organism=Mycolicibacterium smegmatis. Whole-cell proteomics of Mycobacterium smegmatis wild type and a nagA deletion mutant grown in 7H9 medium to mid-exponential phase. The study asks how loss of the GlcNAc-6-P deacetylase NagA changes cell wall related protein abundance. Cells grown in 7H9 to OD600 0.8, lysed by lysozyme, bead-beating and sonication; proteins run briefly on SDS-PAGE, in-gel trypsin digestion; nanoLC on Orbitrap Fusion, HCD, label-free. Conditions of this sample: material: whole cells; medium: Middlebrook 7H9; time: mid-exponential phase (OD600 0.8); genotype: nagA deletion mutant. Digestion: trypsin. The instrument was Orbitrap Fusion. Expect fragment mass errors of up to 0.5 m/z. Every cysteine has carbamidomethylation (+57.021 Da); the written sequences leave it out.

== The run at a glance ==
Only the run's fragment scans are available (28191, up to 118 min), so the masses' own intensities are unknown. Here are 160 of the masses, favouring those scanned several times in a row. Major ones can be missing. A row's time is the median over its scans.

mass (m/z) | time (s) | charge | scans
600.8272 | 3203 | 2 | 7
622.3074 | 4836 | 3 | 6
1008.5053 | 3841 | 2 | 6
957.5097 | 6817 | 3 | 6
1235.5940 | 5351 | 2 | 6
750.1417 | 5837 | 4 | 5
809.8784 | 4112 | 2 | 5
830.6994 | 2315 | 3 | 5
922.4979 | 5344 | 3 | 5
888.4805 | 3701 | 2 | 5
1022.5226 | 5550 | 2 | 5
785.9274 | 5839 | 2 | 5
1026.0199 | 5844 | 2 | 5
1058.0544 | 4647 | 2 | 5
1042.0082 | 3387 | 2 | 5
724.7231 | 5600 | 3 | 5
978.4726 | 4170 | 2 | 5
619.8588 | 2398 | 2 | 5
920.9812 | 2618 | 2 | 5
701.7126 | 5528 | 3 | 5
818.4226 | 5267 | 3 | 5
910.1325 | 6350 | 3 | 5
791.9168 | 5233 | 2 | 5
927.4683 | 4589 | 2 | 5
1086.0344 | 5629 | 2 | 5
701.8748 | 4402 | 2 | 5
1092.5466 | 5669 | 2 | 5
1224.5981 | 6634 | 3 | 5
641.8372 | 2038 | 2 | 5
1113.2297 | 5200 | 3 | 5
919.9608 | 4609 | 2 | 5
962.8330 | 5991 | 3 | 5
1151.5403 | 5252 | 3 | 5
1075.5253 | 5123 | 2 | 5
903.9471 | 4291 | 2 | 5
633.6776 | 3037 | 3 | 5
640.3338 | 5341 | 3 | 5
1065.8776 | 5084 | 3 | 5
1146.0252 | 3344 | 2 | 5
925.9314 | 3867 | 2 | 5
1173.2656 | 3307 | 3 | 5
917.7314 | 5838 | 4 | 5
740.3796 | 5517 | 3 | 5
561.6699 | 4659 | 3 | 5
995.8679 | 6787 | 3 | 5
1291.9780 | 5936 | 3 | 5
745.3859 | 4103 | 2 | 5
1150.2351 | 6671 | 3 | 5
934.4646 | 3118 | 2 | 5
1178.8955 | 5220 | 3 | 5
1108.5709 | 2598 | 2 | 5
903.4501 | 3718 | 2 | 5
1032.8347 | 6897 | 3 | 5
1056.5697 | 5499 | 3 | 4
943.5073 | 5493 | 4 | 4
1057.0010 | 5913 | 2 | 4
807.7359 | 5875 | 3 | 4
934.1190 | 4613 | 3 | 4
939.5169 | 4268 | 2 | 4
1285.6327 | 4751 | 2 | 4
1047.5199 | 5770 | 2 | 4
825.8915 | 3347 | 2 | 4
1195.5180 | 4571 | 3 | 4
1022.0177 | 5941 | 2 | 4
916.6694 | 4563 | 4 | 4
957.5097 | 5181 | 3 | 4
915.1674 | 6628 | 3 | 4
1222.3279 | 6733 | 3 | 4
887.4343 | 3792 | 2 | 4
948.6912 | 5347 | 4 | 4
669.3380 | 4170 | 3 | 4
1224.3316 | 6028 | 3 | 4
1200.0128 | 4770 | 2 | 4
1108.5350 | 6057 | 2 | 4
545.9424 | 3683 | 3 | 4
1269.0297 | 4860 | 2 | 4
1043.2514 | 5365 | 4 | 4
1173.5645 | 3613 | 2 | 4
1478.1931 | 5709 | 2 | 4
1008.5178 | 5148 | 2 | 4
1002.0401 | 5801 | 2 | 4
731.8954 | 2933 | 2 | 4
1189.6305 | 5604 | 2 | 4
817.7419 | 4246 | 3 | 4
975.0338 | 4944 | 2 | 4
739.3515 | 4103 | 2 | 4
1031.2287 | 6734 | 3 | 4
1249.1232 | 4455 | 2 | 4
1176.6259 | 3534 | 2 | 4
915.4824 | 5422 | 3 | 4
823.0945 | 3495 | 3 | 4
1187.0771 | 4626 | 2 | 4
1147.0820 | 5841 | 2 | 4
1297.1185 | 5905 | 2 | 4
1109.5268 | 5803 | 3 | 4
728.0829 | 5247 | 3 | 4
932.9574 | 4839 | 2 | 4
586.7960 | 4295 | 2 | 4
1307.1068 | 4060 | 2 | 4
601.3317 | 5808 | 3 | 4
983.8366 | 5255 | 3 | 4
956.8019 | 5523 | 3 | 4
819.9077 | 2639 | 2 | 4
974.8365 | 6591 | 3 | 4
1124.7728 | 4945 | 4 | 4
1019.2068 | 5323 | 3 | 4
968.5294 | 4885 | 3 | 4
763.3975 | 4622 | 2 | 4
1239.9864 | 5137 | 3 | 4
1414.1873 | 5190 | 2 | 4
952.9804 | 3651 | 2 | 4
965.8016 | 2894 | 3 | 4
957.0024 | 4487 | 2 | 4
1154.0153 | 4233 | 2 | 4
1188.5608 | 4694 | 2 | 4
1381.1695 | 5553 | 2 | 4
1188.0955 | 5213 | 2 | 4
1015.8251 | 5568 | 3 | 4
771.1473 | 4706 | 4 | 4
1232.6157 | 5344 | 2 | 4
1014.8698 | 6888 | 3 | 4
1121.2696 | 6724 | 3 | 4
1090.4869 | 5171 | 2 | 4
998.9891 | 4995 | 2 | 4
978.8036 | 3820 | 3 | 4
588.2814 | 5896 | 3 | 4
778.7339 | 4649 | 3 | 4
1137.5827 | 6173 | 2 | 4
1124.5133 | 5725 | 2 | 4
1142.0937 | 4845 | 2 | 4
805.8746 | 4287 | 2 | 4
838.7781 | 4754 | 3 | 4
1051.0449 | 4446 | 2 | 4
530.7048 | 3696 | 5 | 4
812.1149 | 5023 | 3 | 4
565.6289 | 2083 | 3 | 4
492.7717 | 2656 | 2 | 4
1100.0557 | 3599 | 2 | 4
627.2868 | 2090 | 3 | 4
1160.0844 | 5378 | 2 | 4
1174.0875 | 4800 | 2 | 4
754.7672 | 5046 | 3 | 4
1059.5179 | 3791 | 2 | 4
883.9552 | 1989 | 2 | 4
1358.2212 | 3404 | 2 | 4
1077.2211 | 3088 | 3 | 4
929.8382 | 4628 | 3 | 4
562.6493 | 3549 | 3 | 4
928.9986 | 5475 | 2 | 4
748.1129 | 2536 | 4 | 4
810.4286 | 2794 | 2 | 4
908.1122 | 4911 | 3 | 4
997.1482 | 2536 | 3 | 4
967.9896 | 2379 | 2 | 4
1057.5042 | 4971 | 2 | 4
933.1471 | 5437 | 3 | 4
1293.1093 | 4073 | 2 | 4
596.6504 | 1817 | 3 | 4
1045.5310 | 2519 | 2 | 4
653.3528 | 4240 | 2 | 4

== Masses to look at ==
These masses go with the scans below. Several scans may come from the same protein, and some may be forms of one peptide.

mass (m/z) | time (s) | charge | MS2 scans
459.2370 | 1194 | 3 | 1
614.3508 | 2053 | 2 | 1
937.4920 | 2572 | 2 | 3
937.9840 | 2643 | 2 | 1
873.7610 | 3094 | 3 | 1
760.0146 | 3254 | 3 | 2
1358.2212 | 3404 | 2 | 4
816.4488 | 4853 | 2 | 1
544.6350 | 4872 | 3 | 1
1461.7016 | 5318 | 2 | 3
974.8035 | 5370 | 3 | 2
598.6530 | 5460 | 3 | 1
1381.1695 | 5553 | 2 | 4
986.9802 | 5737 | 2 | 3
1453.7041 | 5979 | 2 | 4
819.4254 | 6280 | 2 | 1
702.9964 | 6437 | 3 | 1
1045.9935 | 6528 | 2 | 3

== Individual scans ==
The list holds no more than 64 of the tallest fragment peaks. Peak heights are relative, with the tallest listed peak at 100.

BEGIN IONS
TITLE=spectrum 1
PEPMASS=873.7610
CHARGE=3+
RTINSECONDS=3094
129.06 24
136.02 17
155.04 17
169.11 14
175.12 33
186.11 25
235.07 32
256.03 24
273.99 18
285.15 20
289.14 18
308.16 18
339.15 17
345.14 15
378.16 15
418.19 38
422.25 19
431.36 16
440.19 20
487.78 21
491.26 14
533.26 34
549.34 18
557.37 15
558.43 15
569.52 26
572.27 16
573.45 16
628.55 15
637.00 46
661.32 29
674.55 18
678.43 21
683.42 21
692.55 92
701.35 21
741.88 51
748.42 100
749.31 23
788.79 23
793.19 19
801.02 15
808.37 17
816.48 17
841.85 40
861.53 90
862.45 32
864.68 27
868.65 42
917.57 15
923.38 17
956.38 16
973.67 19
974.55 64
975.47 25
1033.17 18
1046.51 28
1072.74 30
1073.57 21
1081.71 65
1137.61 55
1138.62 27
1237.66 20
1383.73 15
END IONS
Proposed peptide: PGTTTPHTEFEGQVYILSKDEGGR (secure, 99%)
Source protein: Elongation factor Tu (tuf, A0QS98)
What each peak is: y1 at 175.12, y3 at 289.14, y4 at 418.19, y5 at 533.26, y6 at 661.32, y7 at 748.42, y8 at 861.53, y8 2+ at 431.36, y9 at 974.55, y9 2+ at 487.78, y10 at 1137.61, y10 2+ at 569.52, y18 2+ at 1033.17, y19 2+ at 1081.71, y21 3+ at 788.79, y23 3+ at 841.85, b2 at 155.04, b3 at 256.03, b12 2+ at 628.55, b13 at 1383.73, b13 2+ at 692.55, b14 2+ at 741.88, y19-H2O 2+ at 1072.74, b4-H2O at 339.15, b5-H2O at 440.19, imm(Y) at 136.02, y7 13C at 749.31, y8 13C at 862.45, y9 13C at 975.47, y10 13C at 1138.62

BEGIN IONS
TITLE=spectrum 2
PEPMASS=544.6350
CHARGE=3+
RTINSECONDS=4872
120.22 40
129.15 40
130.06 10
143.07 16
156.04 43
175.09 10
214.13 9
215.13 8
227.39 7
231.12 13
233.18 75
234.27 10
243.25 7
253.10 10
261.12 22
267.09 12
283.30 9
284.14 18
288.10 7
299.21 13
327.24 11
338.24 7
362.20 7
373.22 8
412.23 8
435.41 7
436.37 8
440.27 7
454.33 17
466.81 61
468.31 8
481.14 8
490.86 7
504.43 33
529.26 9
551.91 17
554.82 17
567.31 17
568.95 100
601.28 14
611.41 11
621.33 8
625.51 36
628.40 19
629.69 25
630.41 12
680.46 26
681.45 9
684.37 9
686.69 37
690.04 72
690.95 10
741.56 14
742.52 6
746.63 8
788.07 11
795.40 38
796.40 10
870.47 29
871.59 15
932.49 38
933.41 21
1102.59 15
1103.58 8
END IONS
Proposed peptide: FLLGVGIHDITAGYR (secure, 99%)
Source protein: Polyprenol monophosphomannose synthase (ppm1, A0QZ12)
What each peak is: y1 at 175.09, y2 at 338.24, y5 at 567.31, y5 2+ at 284.14, y6 at 680.46, y7 at 795.40, y8 at 932.49, y8 2+ at 466.81, y10 at 1102.59, y10 2+ at 551.91, y11 2+ at 601.28, y13 2+ at 686.69, b2 at 261.12, b2-H2O at 243.25, a2 at 233.18, imm(F) at 120.22, y6 13C at 681.45, y7 13C at 796.40, y8 13C at 933.41, y10 13C at 1103.58

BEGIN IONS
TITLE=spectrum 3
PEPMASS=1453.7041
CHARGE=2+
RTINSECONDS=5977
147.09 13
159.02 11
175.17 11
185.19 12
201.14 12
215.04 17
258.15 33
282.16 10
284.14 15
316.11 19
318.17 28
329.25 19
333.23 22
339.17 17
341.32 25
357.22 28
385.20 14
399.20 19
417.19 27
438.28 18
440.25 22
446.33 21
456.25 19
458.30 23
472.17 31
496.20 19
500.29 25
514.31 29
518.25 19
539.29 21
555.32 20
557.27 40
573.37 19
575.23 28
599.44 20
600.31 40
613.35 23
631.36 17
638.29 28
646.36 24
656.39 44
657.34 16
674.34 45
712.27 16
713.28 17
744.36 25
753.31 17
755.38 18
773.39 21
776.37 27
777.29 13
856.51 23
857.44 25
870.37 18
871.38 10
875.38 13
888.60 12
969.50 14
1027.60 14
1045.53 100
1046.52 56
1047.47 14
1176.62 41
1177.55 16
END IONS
Proposed peptide: TTDVTGVVTLPEGTEMVMPGDNTDISVK (probable, 90%)
Source protein: Elongation factor Tu (tuf, A0QS98)
What each peak is: y1 at 147.09, y3 at 333.23, y4 at 446.33, y7 at 776.37, y10 at 1045.53, y11 at 1176.62, b3 at 318.17, b4 at 417.19, b5 at 518.25, b6 at 575.23, b7 at 674.34, b8 at 773.39, b2-H2O at 185.19, b4-H2O at 399.20, b5-H2O at 500.29, b6-H2O at 557.27, b7-H2O at 656.39, b8-H2O at 755.38, b9-H2O at 856.51, b10-H2O at 969.50, a2 at 175.17, a7 at 646.36, b7-H2O 13C at 657.34, y7 13C at 777.29, y10 13C at 1046.52, y11 13C at 1177.55

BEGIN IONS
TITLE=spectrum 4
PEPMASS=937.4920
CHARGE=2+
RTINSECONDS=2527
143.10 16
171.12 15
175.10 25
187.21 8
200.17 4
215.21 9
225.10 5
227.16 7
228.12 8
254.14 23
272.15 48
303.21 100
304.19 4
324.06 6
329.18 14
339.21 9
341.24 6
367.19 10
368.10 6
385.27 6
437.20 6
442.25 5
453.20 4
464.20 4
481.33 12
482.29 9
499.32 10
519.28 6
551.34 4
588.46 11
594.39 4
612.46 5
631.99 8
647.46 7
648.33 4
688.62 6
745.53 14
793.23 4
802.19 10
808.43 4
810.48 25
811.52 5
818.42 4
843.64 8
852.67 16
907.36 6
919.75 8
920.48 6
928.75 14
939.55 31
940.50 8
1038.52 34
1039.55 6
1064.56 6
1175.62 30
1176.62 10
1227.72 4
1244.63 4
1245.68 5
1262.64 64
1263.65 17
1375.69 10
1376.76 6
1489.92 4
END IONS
Proposed peptide: GITINISHVEYQTDKR (secure, 99%)
Source protein: Elongation factor Tu (tuf, A0QS98)
What each peak is: y1 at 175.10, y2 at 303.21, y4 at 519.28, y5 at 647.46, y6 at 810.48, y7 at 939.55, y8 at 1038.52, y9 at 1175.62, y9 2+ at 588.46, y10 at 1262.64, y10 2+ at 631.99, y11 at 1375.69, y12 2+ at 745.53, y13 2+ at 802.19, y14 2+ at 852.67, b2 at 171.12, b3 at 272.15, b4 at 385.27, b5 at 499.32, b6 at 612.46, b10 at 1064.56, b11 at 1227.72, y10-H2O at 1244.63, y10-NH3 at 1245.68, b3-H2O at 254.14, b4-H2O at 367.19, b5-H2O at 481.33, b6-H2O at 594.39, b8-H2O at 818.42, a2 at 143.10, a8 at 808.43, precursor-H2O 2+ at 928.75, y6 13C at 811.52, y7 13C at 940.50, y8 13C at 1039.55, y9 13C at 1176.62, y10 13C at 1263.65, y11 13C at 1376.76

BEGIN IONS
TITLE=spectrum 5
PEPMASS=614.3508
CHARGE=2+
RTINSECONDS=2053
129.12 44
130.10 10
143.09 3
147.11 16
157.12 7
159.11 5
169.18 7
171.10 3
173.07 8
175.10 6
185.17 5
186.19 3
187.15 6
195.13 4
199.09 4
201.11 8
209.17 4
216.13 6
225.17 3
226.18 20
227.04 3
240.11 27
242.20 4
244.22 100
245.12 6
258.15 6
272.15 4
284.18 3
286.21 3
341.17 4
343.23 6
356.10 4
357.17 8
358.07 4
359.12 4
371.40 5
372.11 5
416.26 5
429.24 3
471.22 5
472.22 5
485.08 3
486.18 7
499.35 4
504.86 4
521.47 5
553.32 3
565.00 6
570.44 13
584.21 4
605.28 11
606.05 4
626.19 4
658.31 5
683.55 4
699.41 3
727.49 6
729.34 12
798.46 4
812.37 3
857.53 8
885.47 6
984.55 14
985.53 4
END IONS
Proposed peptide: VSALKALEGDPK (secure, 99%)
Source protein: Elongation factor Tu (tuf, A0QS98)
What each peak is: y1 at 147.11, y2 at 244.22, y3 at 359.12, y4 at 416.26, y6 at 658.31, y7 at 729.34, y8 at 857.53, y8 2+ at 429.24, b2 at 187.15, b3 at 258.15, b5 at 499.35, b6 at 570.44, b7 at 683.55, b10 at 984.55, y1-H2O at 129.12, y2-H2O at 226.18, y3-H2O at 341.17, b2-H2O at 169.18, b3-H2O at 240.11, b6-NH3 at 553.32, a2 at 159.11, a4 at 343.23, precursor-H2O 2+ at 605.28, b10 13C at 985.53

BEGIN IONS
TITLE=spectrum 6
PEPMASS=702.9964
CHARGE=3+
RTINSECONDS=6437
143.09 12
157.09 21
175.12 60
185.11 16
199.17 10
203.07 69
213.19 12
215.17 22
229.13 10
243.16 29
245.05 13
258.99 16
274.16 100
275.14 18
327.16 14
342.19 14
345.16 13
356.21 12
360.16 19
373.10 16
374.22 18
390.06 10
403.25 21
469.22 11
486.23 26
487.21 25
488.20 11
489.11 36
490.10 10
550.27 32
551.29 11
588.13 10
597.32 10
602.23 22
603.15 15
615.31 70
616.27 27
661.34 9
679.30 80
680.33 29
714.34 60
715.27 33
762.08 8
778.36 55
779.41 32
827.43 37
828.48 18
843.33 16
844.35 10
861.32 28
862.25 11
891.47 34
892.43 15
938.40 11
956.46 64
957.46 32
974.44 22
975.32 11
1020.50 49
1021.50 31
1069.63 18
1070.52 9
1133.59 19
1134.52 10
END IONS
Proposed peptide: SDAVDDEELIELVEM(+15.99)EVR (secure, 99%)
Source protein: Elongation factor Tu (tuf, A0QS98)
What each peak is: y1 at 175.12, y2 at 274.16, y3 at 403.25, y4 at 550.27, y5 at 679.30, y6 at 778.36, y7 at 891.47, y8 at 1020.50, y9 at 1133.59, b2 at 203.07, b4 at 373.10, b8 at 861.32, b9 at 974.44, y1-H2O at 157.09, y5-H2O at 661.34, b2-H2O at 185.11, b8-H2O at 843.33, a4 at 345.16, y4 13C at 551.29, y5 13C at 680.33, b8-H2O 13C at 844.35, b8 13C at 862.25, y7 13C at 892.43, b9 13C at 975.32, y8 13C at 1021.50, y9 13C at 1134.52

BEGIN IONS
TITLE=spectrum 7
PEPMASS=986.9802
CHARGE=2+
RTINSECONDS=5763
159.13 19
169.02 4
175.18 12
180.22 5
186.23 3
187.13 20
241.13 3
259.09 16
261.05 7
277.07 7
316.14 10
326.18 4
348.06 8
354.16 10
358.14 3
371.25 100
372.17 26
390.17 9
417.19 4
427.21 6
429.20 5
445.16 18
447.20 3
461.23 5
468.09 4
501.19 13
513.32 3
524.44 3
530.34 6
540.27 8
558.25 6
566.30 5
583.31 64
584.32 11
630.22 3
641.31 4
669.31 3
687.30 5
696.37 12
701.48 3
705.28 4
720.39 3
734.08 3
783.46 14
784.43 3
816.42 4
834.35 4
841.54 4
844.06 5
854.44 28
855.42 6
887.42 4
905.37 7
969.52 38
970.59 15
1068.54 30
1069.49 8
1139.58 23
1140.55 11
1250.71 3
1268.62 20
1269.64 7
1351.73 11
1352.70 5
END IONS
Proposed peptide: SVEELM(+15.99)EAVDASIPDPVR (secure, 99%)
Source protein: Elongation factor Tu (tuf, A0QS98)
What each peak is: y1 at 175.18, y3 at 371.25, y5 at 583.31, y6 at 696.37, y7 at 783.46, y8 at 854.44, y9 at 969.52, y10 at 1068.54, y11 at 1139.58, y12 at 1268.62, b2 at 187.13, b3 at 316.14, b4 at 445.16, b5 at 558.25, b6 at 705.28, b7 at 834.35, b8 at 905.37, y3-NH3 at 354.16, y5-NH3 at 566.30, y12-H2O at 1250.71, b2-H2O at 169.02, b4-H2O at 427.21, b5-H2O at 540.27, b6-H2O at 687.30, b7-H2O at 816.42, b8-H2O at 887.42, a2 at 159.13, a4 at 417.19, a5 at 530.34, y3 13C at 372.17, y5 13C at 584.32, y7 13C at 784.43, y8 13C at 855.42, y9 13C at 970.59, y10 13C at 1069.49, y11 13C at 1140.55, y12 13C at 1269.64

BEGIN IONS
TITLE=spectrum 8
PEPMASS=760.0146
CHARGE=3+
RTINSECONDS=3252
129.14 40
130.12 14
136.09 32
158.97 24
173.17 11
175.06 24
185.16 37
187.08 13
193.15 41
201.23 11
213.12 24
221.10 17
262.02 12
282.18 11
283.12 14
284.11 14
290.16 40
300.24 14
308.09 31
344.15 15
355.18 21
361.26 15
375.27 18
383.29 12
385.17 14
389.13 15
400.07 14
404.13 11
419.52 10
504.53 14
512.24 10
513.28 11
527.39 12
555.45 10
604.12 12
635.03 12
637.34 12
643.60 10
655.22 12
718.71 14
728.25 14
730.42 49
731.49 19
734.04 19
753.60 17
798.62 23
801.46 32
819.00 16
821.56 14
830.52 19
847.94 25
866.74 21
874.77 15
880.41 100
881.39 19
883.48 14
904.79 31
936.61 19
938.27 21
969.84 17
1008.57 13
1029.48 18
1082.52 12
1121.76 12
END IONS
Proposed peptide: GYSVLVEM(+15.99)DADGSHAPEELSR (secure, 99%)
Source protein: Polyprenol monophosphomannose synthase (ppm1, A0QZ12)
What each peak is: y1 at 175.06, y2 at 262.02, y3 at 375.27, y6 at 730.42, y7 at 801.46, y9 2+ at 513.28, y10 at 1082.52, y12 2+ at 635.03, y15 2+ at 830.52, y17 2+ at 936.61, y19 2+ at 1029.48, b2 at 221.10, b3 at 308.09, b3-H2O at 290.16, a2 at 193.15, imm(Y) at 136.09, y6 13C at 731.49

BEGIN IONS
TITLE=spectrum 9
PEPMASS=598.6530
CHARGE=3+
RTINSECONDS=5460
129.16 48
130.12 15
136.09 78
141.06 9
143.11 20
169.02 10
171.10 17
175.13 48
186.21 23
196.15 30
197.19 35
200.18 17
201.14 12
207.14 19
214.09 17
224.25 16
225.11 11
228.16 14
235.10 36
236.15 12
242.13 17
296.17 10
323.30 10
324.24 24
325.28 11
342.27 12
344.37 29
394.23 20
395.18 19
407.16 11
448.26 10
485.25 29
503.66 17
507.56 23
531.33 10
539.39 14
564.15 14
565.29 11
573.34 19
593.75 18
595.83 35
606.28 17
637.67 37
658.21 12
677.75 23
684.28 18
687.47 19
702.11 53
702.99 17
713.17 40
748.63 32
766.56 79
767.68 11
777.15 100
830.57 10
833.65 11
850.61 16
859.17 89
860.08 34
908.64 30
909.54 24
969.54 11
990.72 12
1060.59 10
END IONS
Proposed peptide: AGLGAAYLAGFDWGLRR (secure, 99%)
Source protein: Polyprenol monophosphomannose synthase (ppm1, A0QZ12)
What each peak is: y1 at 175.13, y5 at 687.47, y5 2+ at 344.37, y8 2+ at 503.66, y9 2+ at 539.39, y10 2+ at 595.83, y11 2+ at 677.75, y12 2+ at 713.17, y13 2+ at 748.63, y14 2+ at 777.15, y15 2+ at 833.65, b2 at 129.16, b3 at 242.13, a3 at 214.09, imm(Y) at 136.09

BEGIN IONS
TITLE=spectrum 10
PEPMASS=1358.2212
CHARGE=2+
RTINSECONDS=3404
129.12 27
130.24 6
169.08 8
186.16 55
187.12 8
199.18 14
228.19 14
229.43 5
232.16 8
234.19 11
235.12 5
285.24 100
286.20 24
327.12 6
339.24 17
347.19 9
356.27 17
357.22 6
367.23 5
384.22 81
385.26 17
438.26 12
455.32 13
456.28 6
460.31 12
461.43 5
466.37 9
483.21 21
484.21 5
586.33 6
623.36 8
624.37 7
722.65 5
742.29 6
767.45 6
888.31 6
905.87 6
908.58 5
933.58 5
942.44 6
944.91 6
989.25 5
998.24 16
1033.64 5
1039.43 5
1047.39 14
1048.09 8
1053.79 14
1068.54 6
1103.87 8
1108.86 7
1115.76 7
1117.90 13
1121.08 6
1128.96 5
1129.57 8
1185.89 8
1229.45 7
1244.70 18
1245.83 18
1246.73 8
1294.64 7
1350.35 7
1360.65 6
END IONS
Proposed peptide: GQVVVKPGTTTPHTEFEGQVYILSK (probable, 90%)
Source protein: Elongation factor Tu (tuf, A0QS98)
What each peak is: y2 at 234.19, y3 at 347.19, y4 at 460.31, y5 at 623.36, b2 at 186.16, b3 at 285.24, b4 at 384.22, b5 at 483.21, b11 at 1068.54, y1-H2O at 129.12, y11-H2O at 1294.64, b2-NH3 at 169.08, b4-NH3 at 367.23, b5-NH3 at 466.37, a4 at 356.27, a5 at 455.32, b4 13C at 385.26, b5 13C at 484.21

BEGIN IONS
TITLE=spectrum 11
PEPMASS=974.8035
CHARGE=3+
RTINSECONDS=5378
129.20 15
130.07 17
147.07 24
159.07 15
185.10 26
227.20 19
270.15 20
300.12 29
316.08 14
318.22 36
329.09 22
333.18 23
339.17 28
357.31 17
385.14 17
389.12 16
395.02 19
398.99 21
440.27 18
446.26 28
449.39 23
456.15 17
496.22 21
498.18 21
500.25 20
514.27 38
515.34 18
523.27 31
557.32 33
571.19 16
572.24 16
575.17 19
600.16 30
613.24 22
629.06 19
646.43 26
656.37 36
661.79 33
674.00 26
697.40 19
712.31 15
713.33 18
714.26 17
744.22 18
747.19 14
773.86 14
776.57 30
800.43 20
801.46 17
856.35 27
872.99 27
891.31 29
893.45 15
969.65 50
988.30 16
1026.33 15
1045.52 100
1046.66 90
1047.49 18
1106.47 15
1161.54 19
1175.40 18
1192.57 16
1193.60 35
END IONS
Compared with scan 3, the neutral mass is about 16.00 Da heavier. The peaks in common include scan 3's b3, b6, y1, y3, y4 and y10. Moved by the same mass: that scan's y11 to 1192.57.
Proposed peptide: TTDVTGVVTLPEGTEMVM(+15.99)PGDNTDISVK (probable, 85%) / another sequence or form (outside chance, 15%)
Source protein: Elongation factor Tu (tuf, A0QS98)
What each peak is: y1 at 147.07, y3 at 333.18, y4 at 446.26, y8 at 891.31, y10 at 1045.52, y10 2+ at 523.27, y11 at 1192.57, b3 at 318.22, b6 at 575.17, b19 2+ at 988.30, y1-NH3 at 130.07, y3-NH3 at 316.08, y11-NH3 at 1175.40, b2-H2O at 185.10, b3-H2O at 300.12, b5-H2O at 500.25, b6-H2O at 557.32, b7-H2O at 656.37, b9-H2O at 856.35, y12 2+ or a7 at 646.43, y14 2+ or y7 at 776.57

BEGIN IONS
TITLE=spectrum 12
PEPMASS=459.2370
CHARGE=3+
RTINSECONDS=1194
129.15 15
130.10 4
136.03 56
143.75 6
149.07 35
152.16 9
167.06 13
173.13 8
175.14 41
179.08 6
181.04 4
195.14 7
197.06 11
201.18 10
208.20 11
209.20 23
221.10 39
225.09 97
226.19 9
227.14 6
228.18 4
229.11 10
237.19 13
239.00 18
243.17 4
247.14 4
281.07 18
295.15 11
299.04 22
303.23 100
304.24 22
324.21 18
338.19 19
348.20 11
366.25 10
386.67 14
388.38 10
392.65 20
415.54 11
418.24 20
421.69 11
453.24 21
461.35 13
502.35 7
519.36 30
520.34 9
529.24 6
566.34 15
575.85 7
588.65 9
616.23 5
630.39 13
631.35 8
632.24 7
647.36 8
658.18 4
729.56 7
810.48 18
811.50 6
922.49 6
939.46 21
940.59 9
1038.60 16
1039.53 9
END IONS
Relative to scan 4, this peptide measures about 498.28 Da lighter. The peaks in common include that scan's y1, y2, y4, y5, y6, y7, y8 and y9 2+. Moved by the same mass: scan 4's b10 to 566.34 (b5 here), b11 to 729.56 (b6 here).
Proposed peptide: ISHVEYQTDKR (secure, 99%)
Source protein: Elongation factor Tu (tuf, A0QS98)
What each peak is: y1 at 175.14, y2 at 303.23, y2 2+ at 152.16, y3 at 418.24, y4 at 519.36, y5 at 647.36, y5 2+ at 324.21, y6 at 810.48, y7 at 939.46, y8 at 1038.60, y9 2+ at 588.65, y9 3+ at 392.65, y10 3+ at 421.69, b2 at 201.18, b3 at 338.19, b5 at 566.34, b6 at 729.56, y4-NH3 at 502.35, y5-NH3 at 630.39, y7-NH3 at 922.49, y7-H2O 2+ at 461.35, a2 at 173.13, precursor-H2O 3+ at 453.24, imm(Y) at 136.03, y4 13C at 520.34, y6 13C at 811.50, y7 13C at 940.59, y8 13C at 1039.53

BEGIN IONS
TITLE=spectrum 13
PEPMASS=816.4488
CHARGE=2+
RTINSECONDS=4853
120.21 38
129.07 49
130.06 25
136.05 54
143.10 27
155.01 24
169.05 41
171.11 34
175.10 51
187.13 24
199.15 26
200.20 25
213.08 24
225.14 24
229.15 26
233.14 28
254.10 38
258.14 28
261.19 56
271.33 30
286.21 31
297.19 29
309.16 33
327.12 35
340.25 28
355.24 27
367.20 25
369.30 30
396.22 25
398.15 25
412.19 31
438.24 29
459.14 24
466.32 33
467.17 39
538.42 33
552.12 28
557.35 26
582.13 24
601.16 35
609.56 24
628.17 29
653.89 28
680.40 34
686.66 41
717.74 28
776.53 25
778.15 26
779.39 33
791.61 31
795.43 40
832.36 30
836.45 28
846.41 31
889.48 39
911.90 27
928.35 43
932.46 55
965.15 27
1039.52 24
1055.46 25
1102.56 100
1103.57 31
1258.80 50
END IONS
Same neutral mass as scan 2, at another charge and at about the same time. Recurring here: that scan's b2, y1, y6, y7, y8, y10, y10 2+ and y13 2+.
Proposed peptide: FLLGVGIHDITAGYR (secure, 99%)
Source protein: Polyprenol monophosphomannose synthase (ppm1, A0QZ12)
What each peak is: y1 at 175.10, y4 at 466.32, y6 at 680.40, y7 at 795.43, y7 2+ at 398.15, y8 at 932.46, y10 at 1102.56, y10 2+ at 552.12, y12 at 1258.80, y13 2+ at 686.66, b2 at 261.19, a2 at 233.14, imm(Y) at 136.05, y10 13C at 1103.57

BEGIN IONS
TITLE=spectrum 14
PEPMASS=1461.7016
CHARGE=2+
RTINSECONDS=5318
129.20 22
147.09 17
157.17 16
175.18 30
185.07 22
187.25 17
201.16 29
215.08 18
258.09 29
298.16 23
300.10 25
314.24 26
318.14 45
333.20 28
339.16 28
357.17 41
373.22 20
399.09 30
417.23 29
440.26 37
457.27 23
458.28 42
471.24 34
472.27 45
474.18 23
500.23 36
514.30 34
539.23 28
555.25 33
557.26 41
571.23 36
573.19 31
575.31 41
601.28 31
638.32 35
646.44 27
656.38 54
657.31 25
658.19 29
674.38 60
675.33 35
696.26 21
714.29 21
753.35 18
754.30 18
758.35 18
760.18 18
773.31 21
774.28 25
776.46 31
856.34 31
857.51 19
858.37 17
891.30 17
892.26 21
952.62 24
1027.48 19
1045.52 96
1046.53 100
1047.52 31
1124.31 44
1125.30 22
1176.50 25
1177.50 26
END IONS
Same neutral mass as scan 11, at another charge. A modification may sit on another residue here, which would move the fragments between the two sites. Recurring here: scan 11's b3, b6, y1, y3 and y10.
Proposed peptide: TTDVTGVVTLPEGTEM(+15.99)VMPGDNTDISVK (favoured, 80%) / TTDVTGVVTLPEGTEMVM(+15.99)PGDNTDISVK (outside chance, 10%)
These differ only in where the modification sits.
Source protein: Elongation factor Tu (tuf, A0QS98)
What each peak is for the first candidate: y1 at 147.09, y3 at 333.20, y7 at 776.46, y10 at 1045.52, y11 at 1176.50, b3 at 318.14, b4 at 417.23, b6 at 575.31, b7 at 674.38, b8 at 773.31, y1-H2O at 129.20, y7-H2O at 758.35, y10-H2O at 1027.48, b2-H2O at 185.07, b3-H2O at 300.10, b5-H2O at 500.23, b6-H2O at 557.26, b7-H2O at 656.38, a2 at 175.18, a7 at 646.44, b7-H2O 13C at 657.31

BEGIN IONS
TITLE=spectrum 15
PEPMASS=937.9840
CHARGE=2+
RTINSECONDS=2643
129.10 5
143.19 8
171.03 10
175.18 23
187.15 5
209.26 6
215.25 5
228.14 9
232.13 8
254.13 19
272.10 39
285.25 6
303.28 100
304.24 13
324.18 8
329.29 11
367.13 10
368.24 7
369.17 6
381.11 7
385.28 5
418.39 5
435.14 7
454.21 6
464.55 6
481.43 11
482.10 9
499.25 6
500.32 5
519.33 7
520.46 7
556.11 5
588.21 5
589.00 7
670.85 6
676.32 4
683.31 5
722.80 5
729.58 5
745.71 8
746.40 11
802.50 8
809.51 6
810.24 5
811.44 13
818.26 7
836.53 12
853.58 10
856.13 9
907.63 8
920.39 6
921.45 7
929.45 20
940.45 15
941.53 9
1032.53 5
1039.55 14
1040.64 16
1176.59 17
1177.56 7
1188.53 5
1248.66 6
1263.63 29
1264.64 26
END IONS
Compared with scan 4, this peptide measures about 0.98 Da heavier. Shared peaks include scan 4's b2, b3, b4, b5, y1, y2, y4 and y13 2+.
Proposed peptide: GITINISHVEYQ(+0.98)TDKR (probable, 95%)
Source protein: Elongation factor Tu (tuf, A0QS98)
What each peak is: y1 at 175.18, y2 at 303.28, y3 at 418.39, y4 at 519.33, y6 at 811.44, y7 at 940.45, y8 at 1039.55, y8 2+ at 520.46, y9 at 1176.59, y9 2+ at 589.00, y10 at 1263.63, y13 2+ at 802.50, b2 at 171.03, b3 at 272.10, b4 at 385.28, b5 at 499.25, b8 at 836.53, y2-H2O at 285.25, b3-H2O at 254.13, b4-H2O at 367.13, b5-H2O at 481.43, a2 at 143.19, y7 13C at 941.53, y9 13C at 1177.56, y10 13C at 1264.64

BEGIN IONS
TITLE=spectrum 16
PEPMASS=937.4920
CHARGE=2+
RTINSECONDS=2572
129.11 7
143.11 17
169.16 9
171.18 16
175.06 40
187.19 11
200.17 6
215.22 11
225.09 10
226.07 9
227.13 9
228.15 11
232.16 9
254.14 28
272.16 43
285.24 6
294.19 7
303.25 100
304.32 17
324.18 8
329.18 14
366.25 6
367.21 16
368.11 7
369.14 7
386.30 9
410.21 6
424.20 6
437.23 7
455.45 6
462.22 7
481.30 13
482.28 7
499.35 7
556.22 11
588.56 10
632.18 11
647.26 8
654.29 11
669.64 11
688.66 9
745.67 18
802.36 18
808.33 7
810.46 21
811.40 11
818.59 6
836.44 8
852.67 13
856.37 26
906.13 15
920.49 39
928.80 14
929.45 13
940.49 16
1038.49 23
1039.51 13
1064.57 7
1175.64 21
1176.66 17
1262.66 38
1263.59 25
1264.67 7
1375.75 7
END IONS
The same precursor as scan 4. The peaks in common include scan 4's y8, y9, y9 2+, y10, y10 2+, y11, y12 2+ and y14 2+.
Proposed peptide: GITINISHVEYQTDKR (secure, 99%)
Source protein: Elongation factor Tu (tuf, A0QS98)
What each peak is: y1 at 175.06, y2 at 303.25, y5 at 647.26, y6 at 810.46, y8 at 1038.49, y9 at 1175.64, y9 2+ at 588.56, y10 at 1262.66, y10 2+ at 632.18, y11 at 1375.75, y11 2+ at 688.66, y12 2+ at 745.67, y14 2+ at 852.67, b2 at 171.18, b3 at 272.16, b5 at 499.35, b8 at 836.44, b10 at 1064.57, y2-H2O at 285.24, b3-H2O at 254.14, b4-H2O at 367.21, b5-H2O at 481.30, b8-H2O at 818.59, a2 at 143.11, precursor-H2O 2+ at 928.80, y6 13C at 811.40, y8 13C at 1039.51, y9 13C at 1176.66, y10 13C at 1263.59

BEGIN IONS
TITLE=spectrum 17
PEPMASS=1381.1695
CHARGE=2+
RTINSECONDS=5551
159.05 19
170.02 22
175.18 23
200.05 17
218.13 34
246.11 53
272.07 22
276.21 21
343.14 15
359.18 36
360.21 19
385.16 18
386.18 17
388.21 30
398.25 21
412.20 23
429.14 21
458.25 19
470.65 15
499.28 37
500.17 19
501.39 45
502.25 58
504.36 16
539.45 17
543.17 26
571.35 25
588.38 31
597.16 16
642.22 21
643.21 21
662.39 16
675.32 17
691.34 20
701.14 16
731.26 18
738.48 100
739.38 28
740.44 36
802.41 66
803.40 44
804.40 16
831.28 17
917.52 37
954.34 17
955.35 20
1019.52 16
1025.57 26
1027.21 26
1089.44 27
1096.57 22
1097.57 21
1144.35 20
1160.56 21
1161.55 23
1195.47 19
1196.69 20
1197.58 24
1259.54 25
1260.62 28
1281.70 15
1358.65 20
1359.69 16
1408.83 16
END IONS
Proposed peptide: NMITGAAQM(+15.99)DGAILVVAATDGPM(+15.99)PQTR (probable, 90%)
Source protein: Elongation factor Tu (tuf, A0QS98)
What each peak is: y1 at 175.18, y2 at 276.21, y4 at 501.39, y7 at 802.41, y8 at 917.52, y12 at 1259.54, y13 at 1358.65, b2 at 246.11, b3 at 359.18, b6 at 588.38, b5-H2O at 499.28, b6-NH3 at 571.35, b7-NH3 at 642.22, a2 at 218.13, y10 or b11-NH3 at 1089.44, y11 or b12-NH3 at 1160.56, y7 13C at 803.40, y13 13C at 1359.69

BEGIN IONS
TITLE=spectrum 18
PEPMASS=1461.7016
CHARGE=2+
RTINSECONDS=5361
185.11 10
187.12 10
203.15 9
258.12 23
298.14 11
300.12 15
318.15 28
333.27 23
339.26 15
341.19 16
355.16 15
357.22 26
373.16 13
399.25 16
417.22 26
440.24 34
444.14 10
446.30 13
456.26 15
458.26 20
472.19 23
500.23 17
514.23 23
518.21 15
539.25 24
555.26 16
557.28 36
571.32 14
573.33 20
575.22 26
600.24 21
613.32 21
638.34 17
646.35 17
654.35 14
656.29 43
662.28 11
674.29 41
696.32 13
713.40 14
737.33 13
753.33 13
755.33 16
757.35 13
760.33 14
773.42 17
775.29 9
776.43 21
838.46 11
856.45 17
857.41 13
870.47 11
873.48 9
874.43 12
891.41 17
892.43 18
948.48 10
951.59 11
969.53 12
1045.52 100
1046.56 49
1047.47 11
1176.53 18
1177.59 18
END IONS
Same neutral mass as scan 11, in a different charge state and at about the same time. A modification may sit on another residue here, which would move the fragments between the two sites. Recurring here: scan 11's b3, b6, y3, y4, y8 and y10.
Proposed peptide: TTDVTGVVTLPEGTEM(+15.99)VMPGDNTDISVK (probable, 90%) / TTDVTGVVTLPEGTEMVM(+15.99)PGDNTDISVK (outside chance, 5%)
These differ only in where the modification sits.
Source protein: Elongation factor Tu (tuf, A0QS98)
What each peak is for the first candidate: y3 at 333.27, y4 at 446.30, y6 at 662.28, y7 at 776.43, y8 at 891.41, y9 at 948.48, y10 at 1045.52, y11 at 1176.53, b2 at 203.15, b3 at 318.15, b4 at 417.22, b5 at 518.21, b6 at 575.22, b7 at 674.29, b8 at 773.42, b9 at 874.43, y8-H2O at 873.48, b2-H2O at 185.11, b3-H2O at 300.12, b4-H2O at 399.25, b5-H2O at 500.23, b6-H2O at 557.28, b7-H2O at 656.29, b8-H2O at 755.33, b9-H2O at 856.45, b10-H2O at 969.53, a7 at 646.35, y10 13C at 1046.56

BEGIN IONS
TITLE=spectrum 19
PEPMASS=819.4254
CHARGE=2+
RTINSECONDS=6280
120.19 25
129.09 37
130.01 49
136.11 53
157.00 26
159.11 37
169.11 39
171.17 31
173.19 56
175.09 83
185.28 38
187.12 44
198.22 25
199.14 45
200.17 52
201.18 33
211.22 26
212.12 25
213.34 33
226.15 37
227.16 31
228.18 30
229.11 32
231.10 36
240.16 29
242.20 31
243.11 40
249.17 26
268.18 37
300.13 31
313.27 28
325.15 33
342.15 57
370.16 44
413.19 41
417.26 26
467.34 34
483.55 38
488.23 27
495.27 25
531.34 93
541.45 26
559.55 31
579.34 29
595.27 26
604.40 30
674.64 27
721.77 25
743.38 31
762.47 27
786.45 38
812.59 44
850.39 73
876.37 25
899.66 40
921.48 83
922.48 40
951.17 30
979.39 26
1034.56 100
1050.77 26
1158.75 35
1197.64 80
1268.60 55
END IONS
Compared with scan 9, this peptide measures about 156.10 Da lighter. Shared peaks include that scan's b2, b3 and y1. Moved by the same mass: scan 9's y5 to 531.34 (y4 here).
Proposed peptide: AGLGAAYLAGFDWGLR (secure, 99%)
Source protein: Polyprenol monophosphomannose synthase (ppm1, A0QZ12)
What each peak is: y1 at 175.09, y4 at 531.34, y7 at 850.39, y8 at 921.48, y9 at 1034.56, y10 at 1197.64, y11 at 1268.60, b2 at 129.09, b3 at 242.20, b5 at 370.16, b7 at 604.40, imm(F) at 120.19, imm(Y) at 136.11, imm(W) at 159.11, y8 13C at 922.48

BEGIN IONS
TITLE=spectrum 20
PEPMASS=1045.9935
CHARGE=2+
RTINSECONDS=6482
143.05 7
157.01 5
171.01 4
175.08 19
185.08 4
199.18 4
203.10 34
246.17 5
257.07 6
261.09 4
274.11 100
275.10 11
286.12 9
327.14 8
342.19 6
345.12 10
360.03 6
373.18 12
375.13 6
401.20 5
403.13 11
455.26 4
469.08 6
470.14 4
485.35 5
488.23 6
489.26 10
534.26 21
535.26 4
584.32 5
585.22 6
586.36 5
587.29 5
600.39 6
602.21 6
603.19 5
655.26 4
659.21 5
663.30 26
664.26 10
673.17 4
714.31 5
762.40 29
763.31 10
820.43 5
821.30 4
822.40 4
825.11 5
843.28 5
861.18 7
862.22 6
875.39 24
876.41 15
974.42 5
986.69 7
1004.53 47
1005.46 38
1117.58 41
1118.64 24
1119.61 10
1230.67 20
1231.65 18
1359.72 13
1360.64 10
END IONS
Compared with scan 6, the neutral mass is about 15.99 Da lighter. Recurring here: that scan's b2, b4, b8, b9 and y3. Moved by the same mass: scan 6's y4 to 534.26, y5 to 663.30, y6 to 762.40, y7 to 875.39, y8 to 1004.53.
Proposed peptide: SDAVDDEELIELVEMEVR (secure, 99%)
Source protein: Elongation factor Tu (tuf, A0QS98)
What each peak is: y3 at 403.13, y4 at 534.26, y5 at 663.30, y6 at 762.40, y7 at 875.39, y8 at 1004.53, y9 at 1117.58, y10 at 1230.67, y11 at 1359.72, b2 at 203.10, b4 at 373.18, b5 at 488.23, b6 at 603.19, b8 at 861.18, b9 at 974.42, y1-H2O at 157.01, b2-H2O at 185.08, b6-H2O at 585.22, b7-H2O at 714.31, b8-H2O at 843.28, a3 at 246.17, a4 at 345.12, y1 or a2 at 175.08, b3 or y2 at 274.11, y4 13C at 535.26, y5 13C at 664.26, y6 13C at 763.31, y7 13C at 876.41, y8 13C at 1005.46, y9 13C at 1118.64, y10 13C at 1231.65, y11 13C at 1360.64

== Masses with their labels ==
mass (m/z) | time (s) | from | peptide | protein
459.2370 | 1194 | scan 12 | ISHVEYQTDKR | tuf
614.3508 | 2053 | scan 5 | VSALKALEGDPK | tuf
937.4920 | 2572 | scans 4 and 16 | GITINISHVEYQTDKR | tuf
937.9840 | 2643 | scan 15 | GITINISHVEYQ(+0.98)TDKR | tuf
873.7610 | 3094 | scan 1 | PGTTTPHTEFEGQVYILSKDEGGR | tuf
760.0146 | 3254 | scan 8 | GYSVLVEM(+15.99)DADGSHAPEELSR | ppm1
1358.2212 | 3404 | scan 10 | GQVVVKPGTTTPHTEFEGQVYILSK | tuf
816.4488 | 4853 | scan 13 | FLLGVGIHDITAGYR | ppm1
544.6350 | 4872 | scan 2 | FLLGVGIHDITAGYR | ppm1
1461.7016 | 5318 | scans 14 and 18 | TTDVTGVVTLPEGTEM(+15.99)VMPGDNTDISVK (site uncertain) | tuf
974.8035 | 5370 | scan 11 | TTDVTGVVTLPEGTEMVM(+15.99)PGDNTDISVK | tuf
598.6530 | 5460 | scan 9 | AGLGAAYLAGFDWGLRR | ppm1
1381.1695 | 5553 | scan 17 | NMITGAAQM(+15.99)DGAILVVAATDGPM(+15.99)PQTR | tuf
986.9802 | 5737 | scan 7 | SVEELM(+15.99)EAVDASIPDPVR | tuf
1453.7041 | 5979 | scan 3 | TTDVTGVVTLPEGTEMVMPGDNTDISVK | tuf
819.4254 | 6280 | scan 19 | AGLGAAYLAGFDWGLR | ppm1
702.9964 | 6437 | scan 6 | SDAVDDEELIELVEM(+15.99)EVR | tuf
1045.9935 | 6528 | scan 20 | SDAVDDEELIELVEMEVR | tuf

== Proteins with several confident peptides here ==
- Scans 1, 3, 4, 5, 6, 7, 10, 11, 12, 14, 15, 16, 17, 18 and 20: 9 peptides of Elongation factor Tu (tuf, A0QS98). These scans cover residues 62-77, 93-119, 140-157, 174-185, 189-206, 292-321 and 337-364 of its 396 residues.
- Scans 2, 8, 9, 13 and 19: 4 peptides of Polyprenol monophosphomannose synthase (ppm1, A0QZ12). These scans cover residues 88-125 and 168-182 of its 265 residues.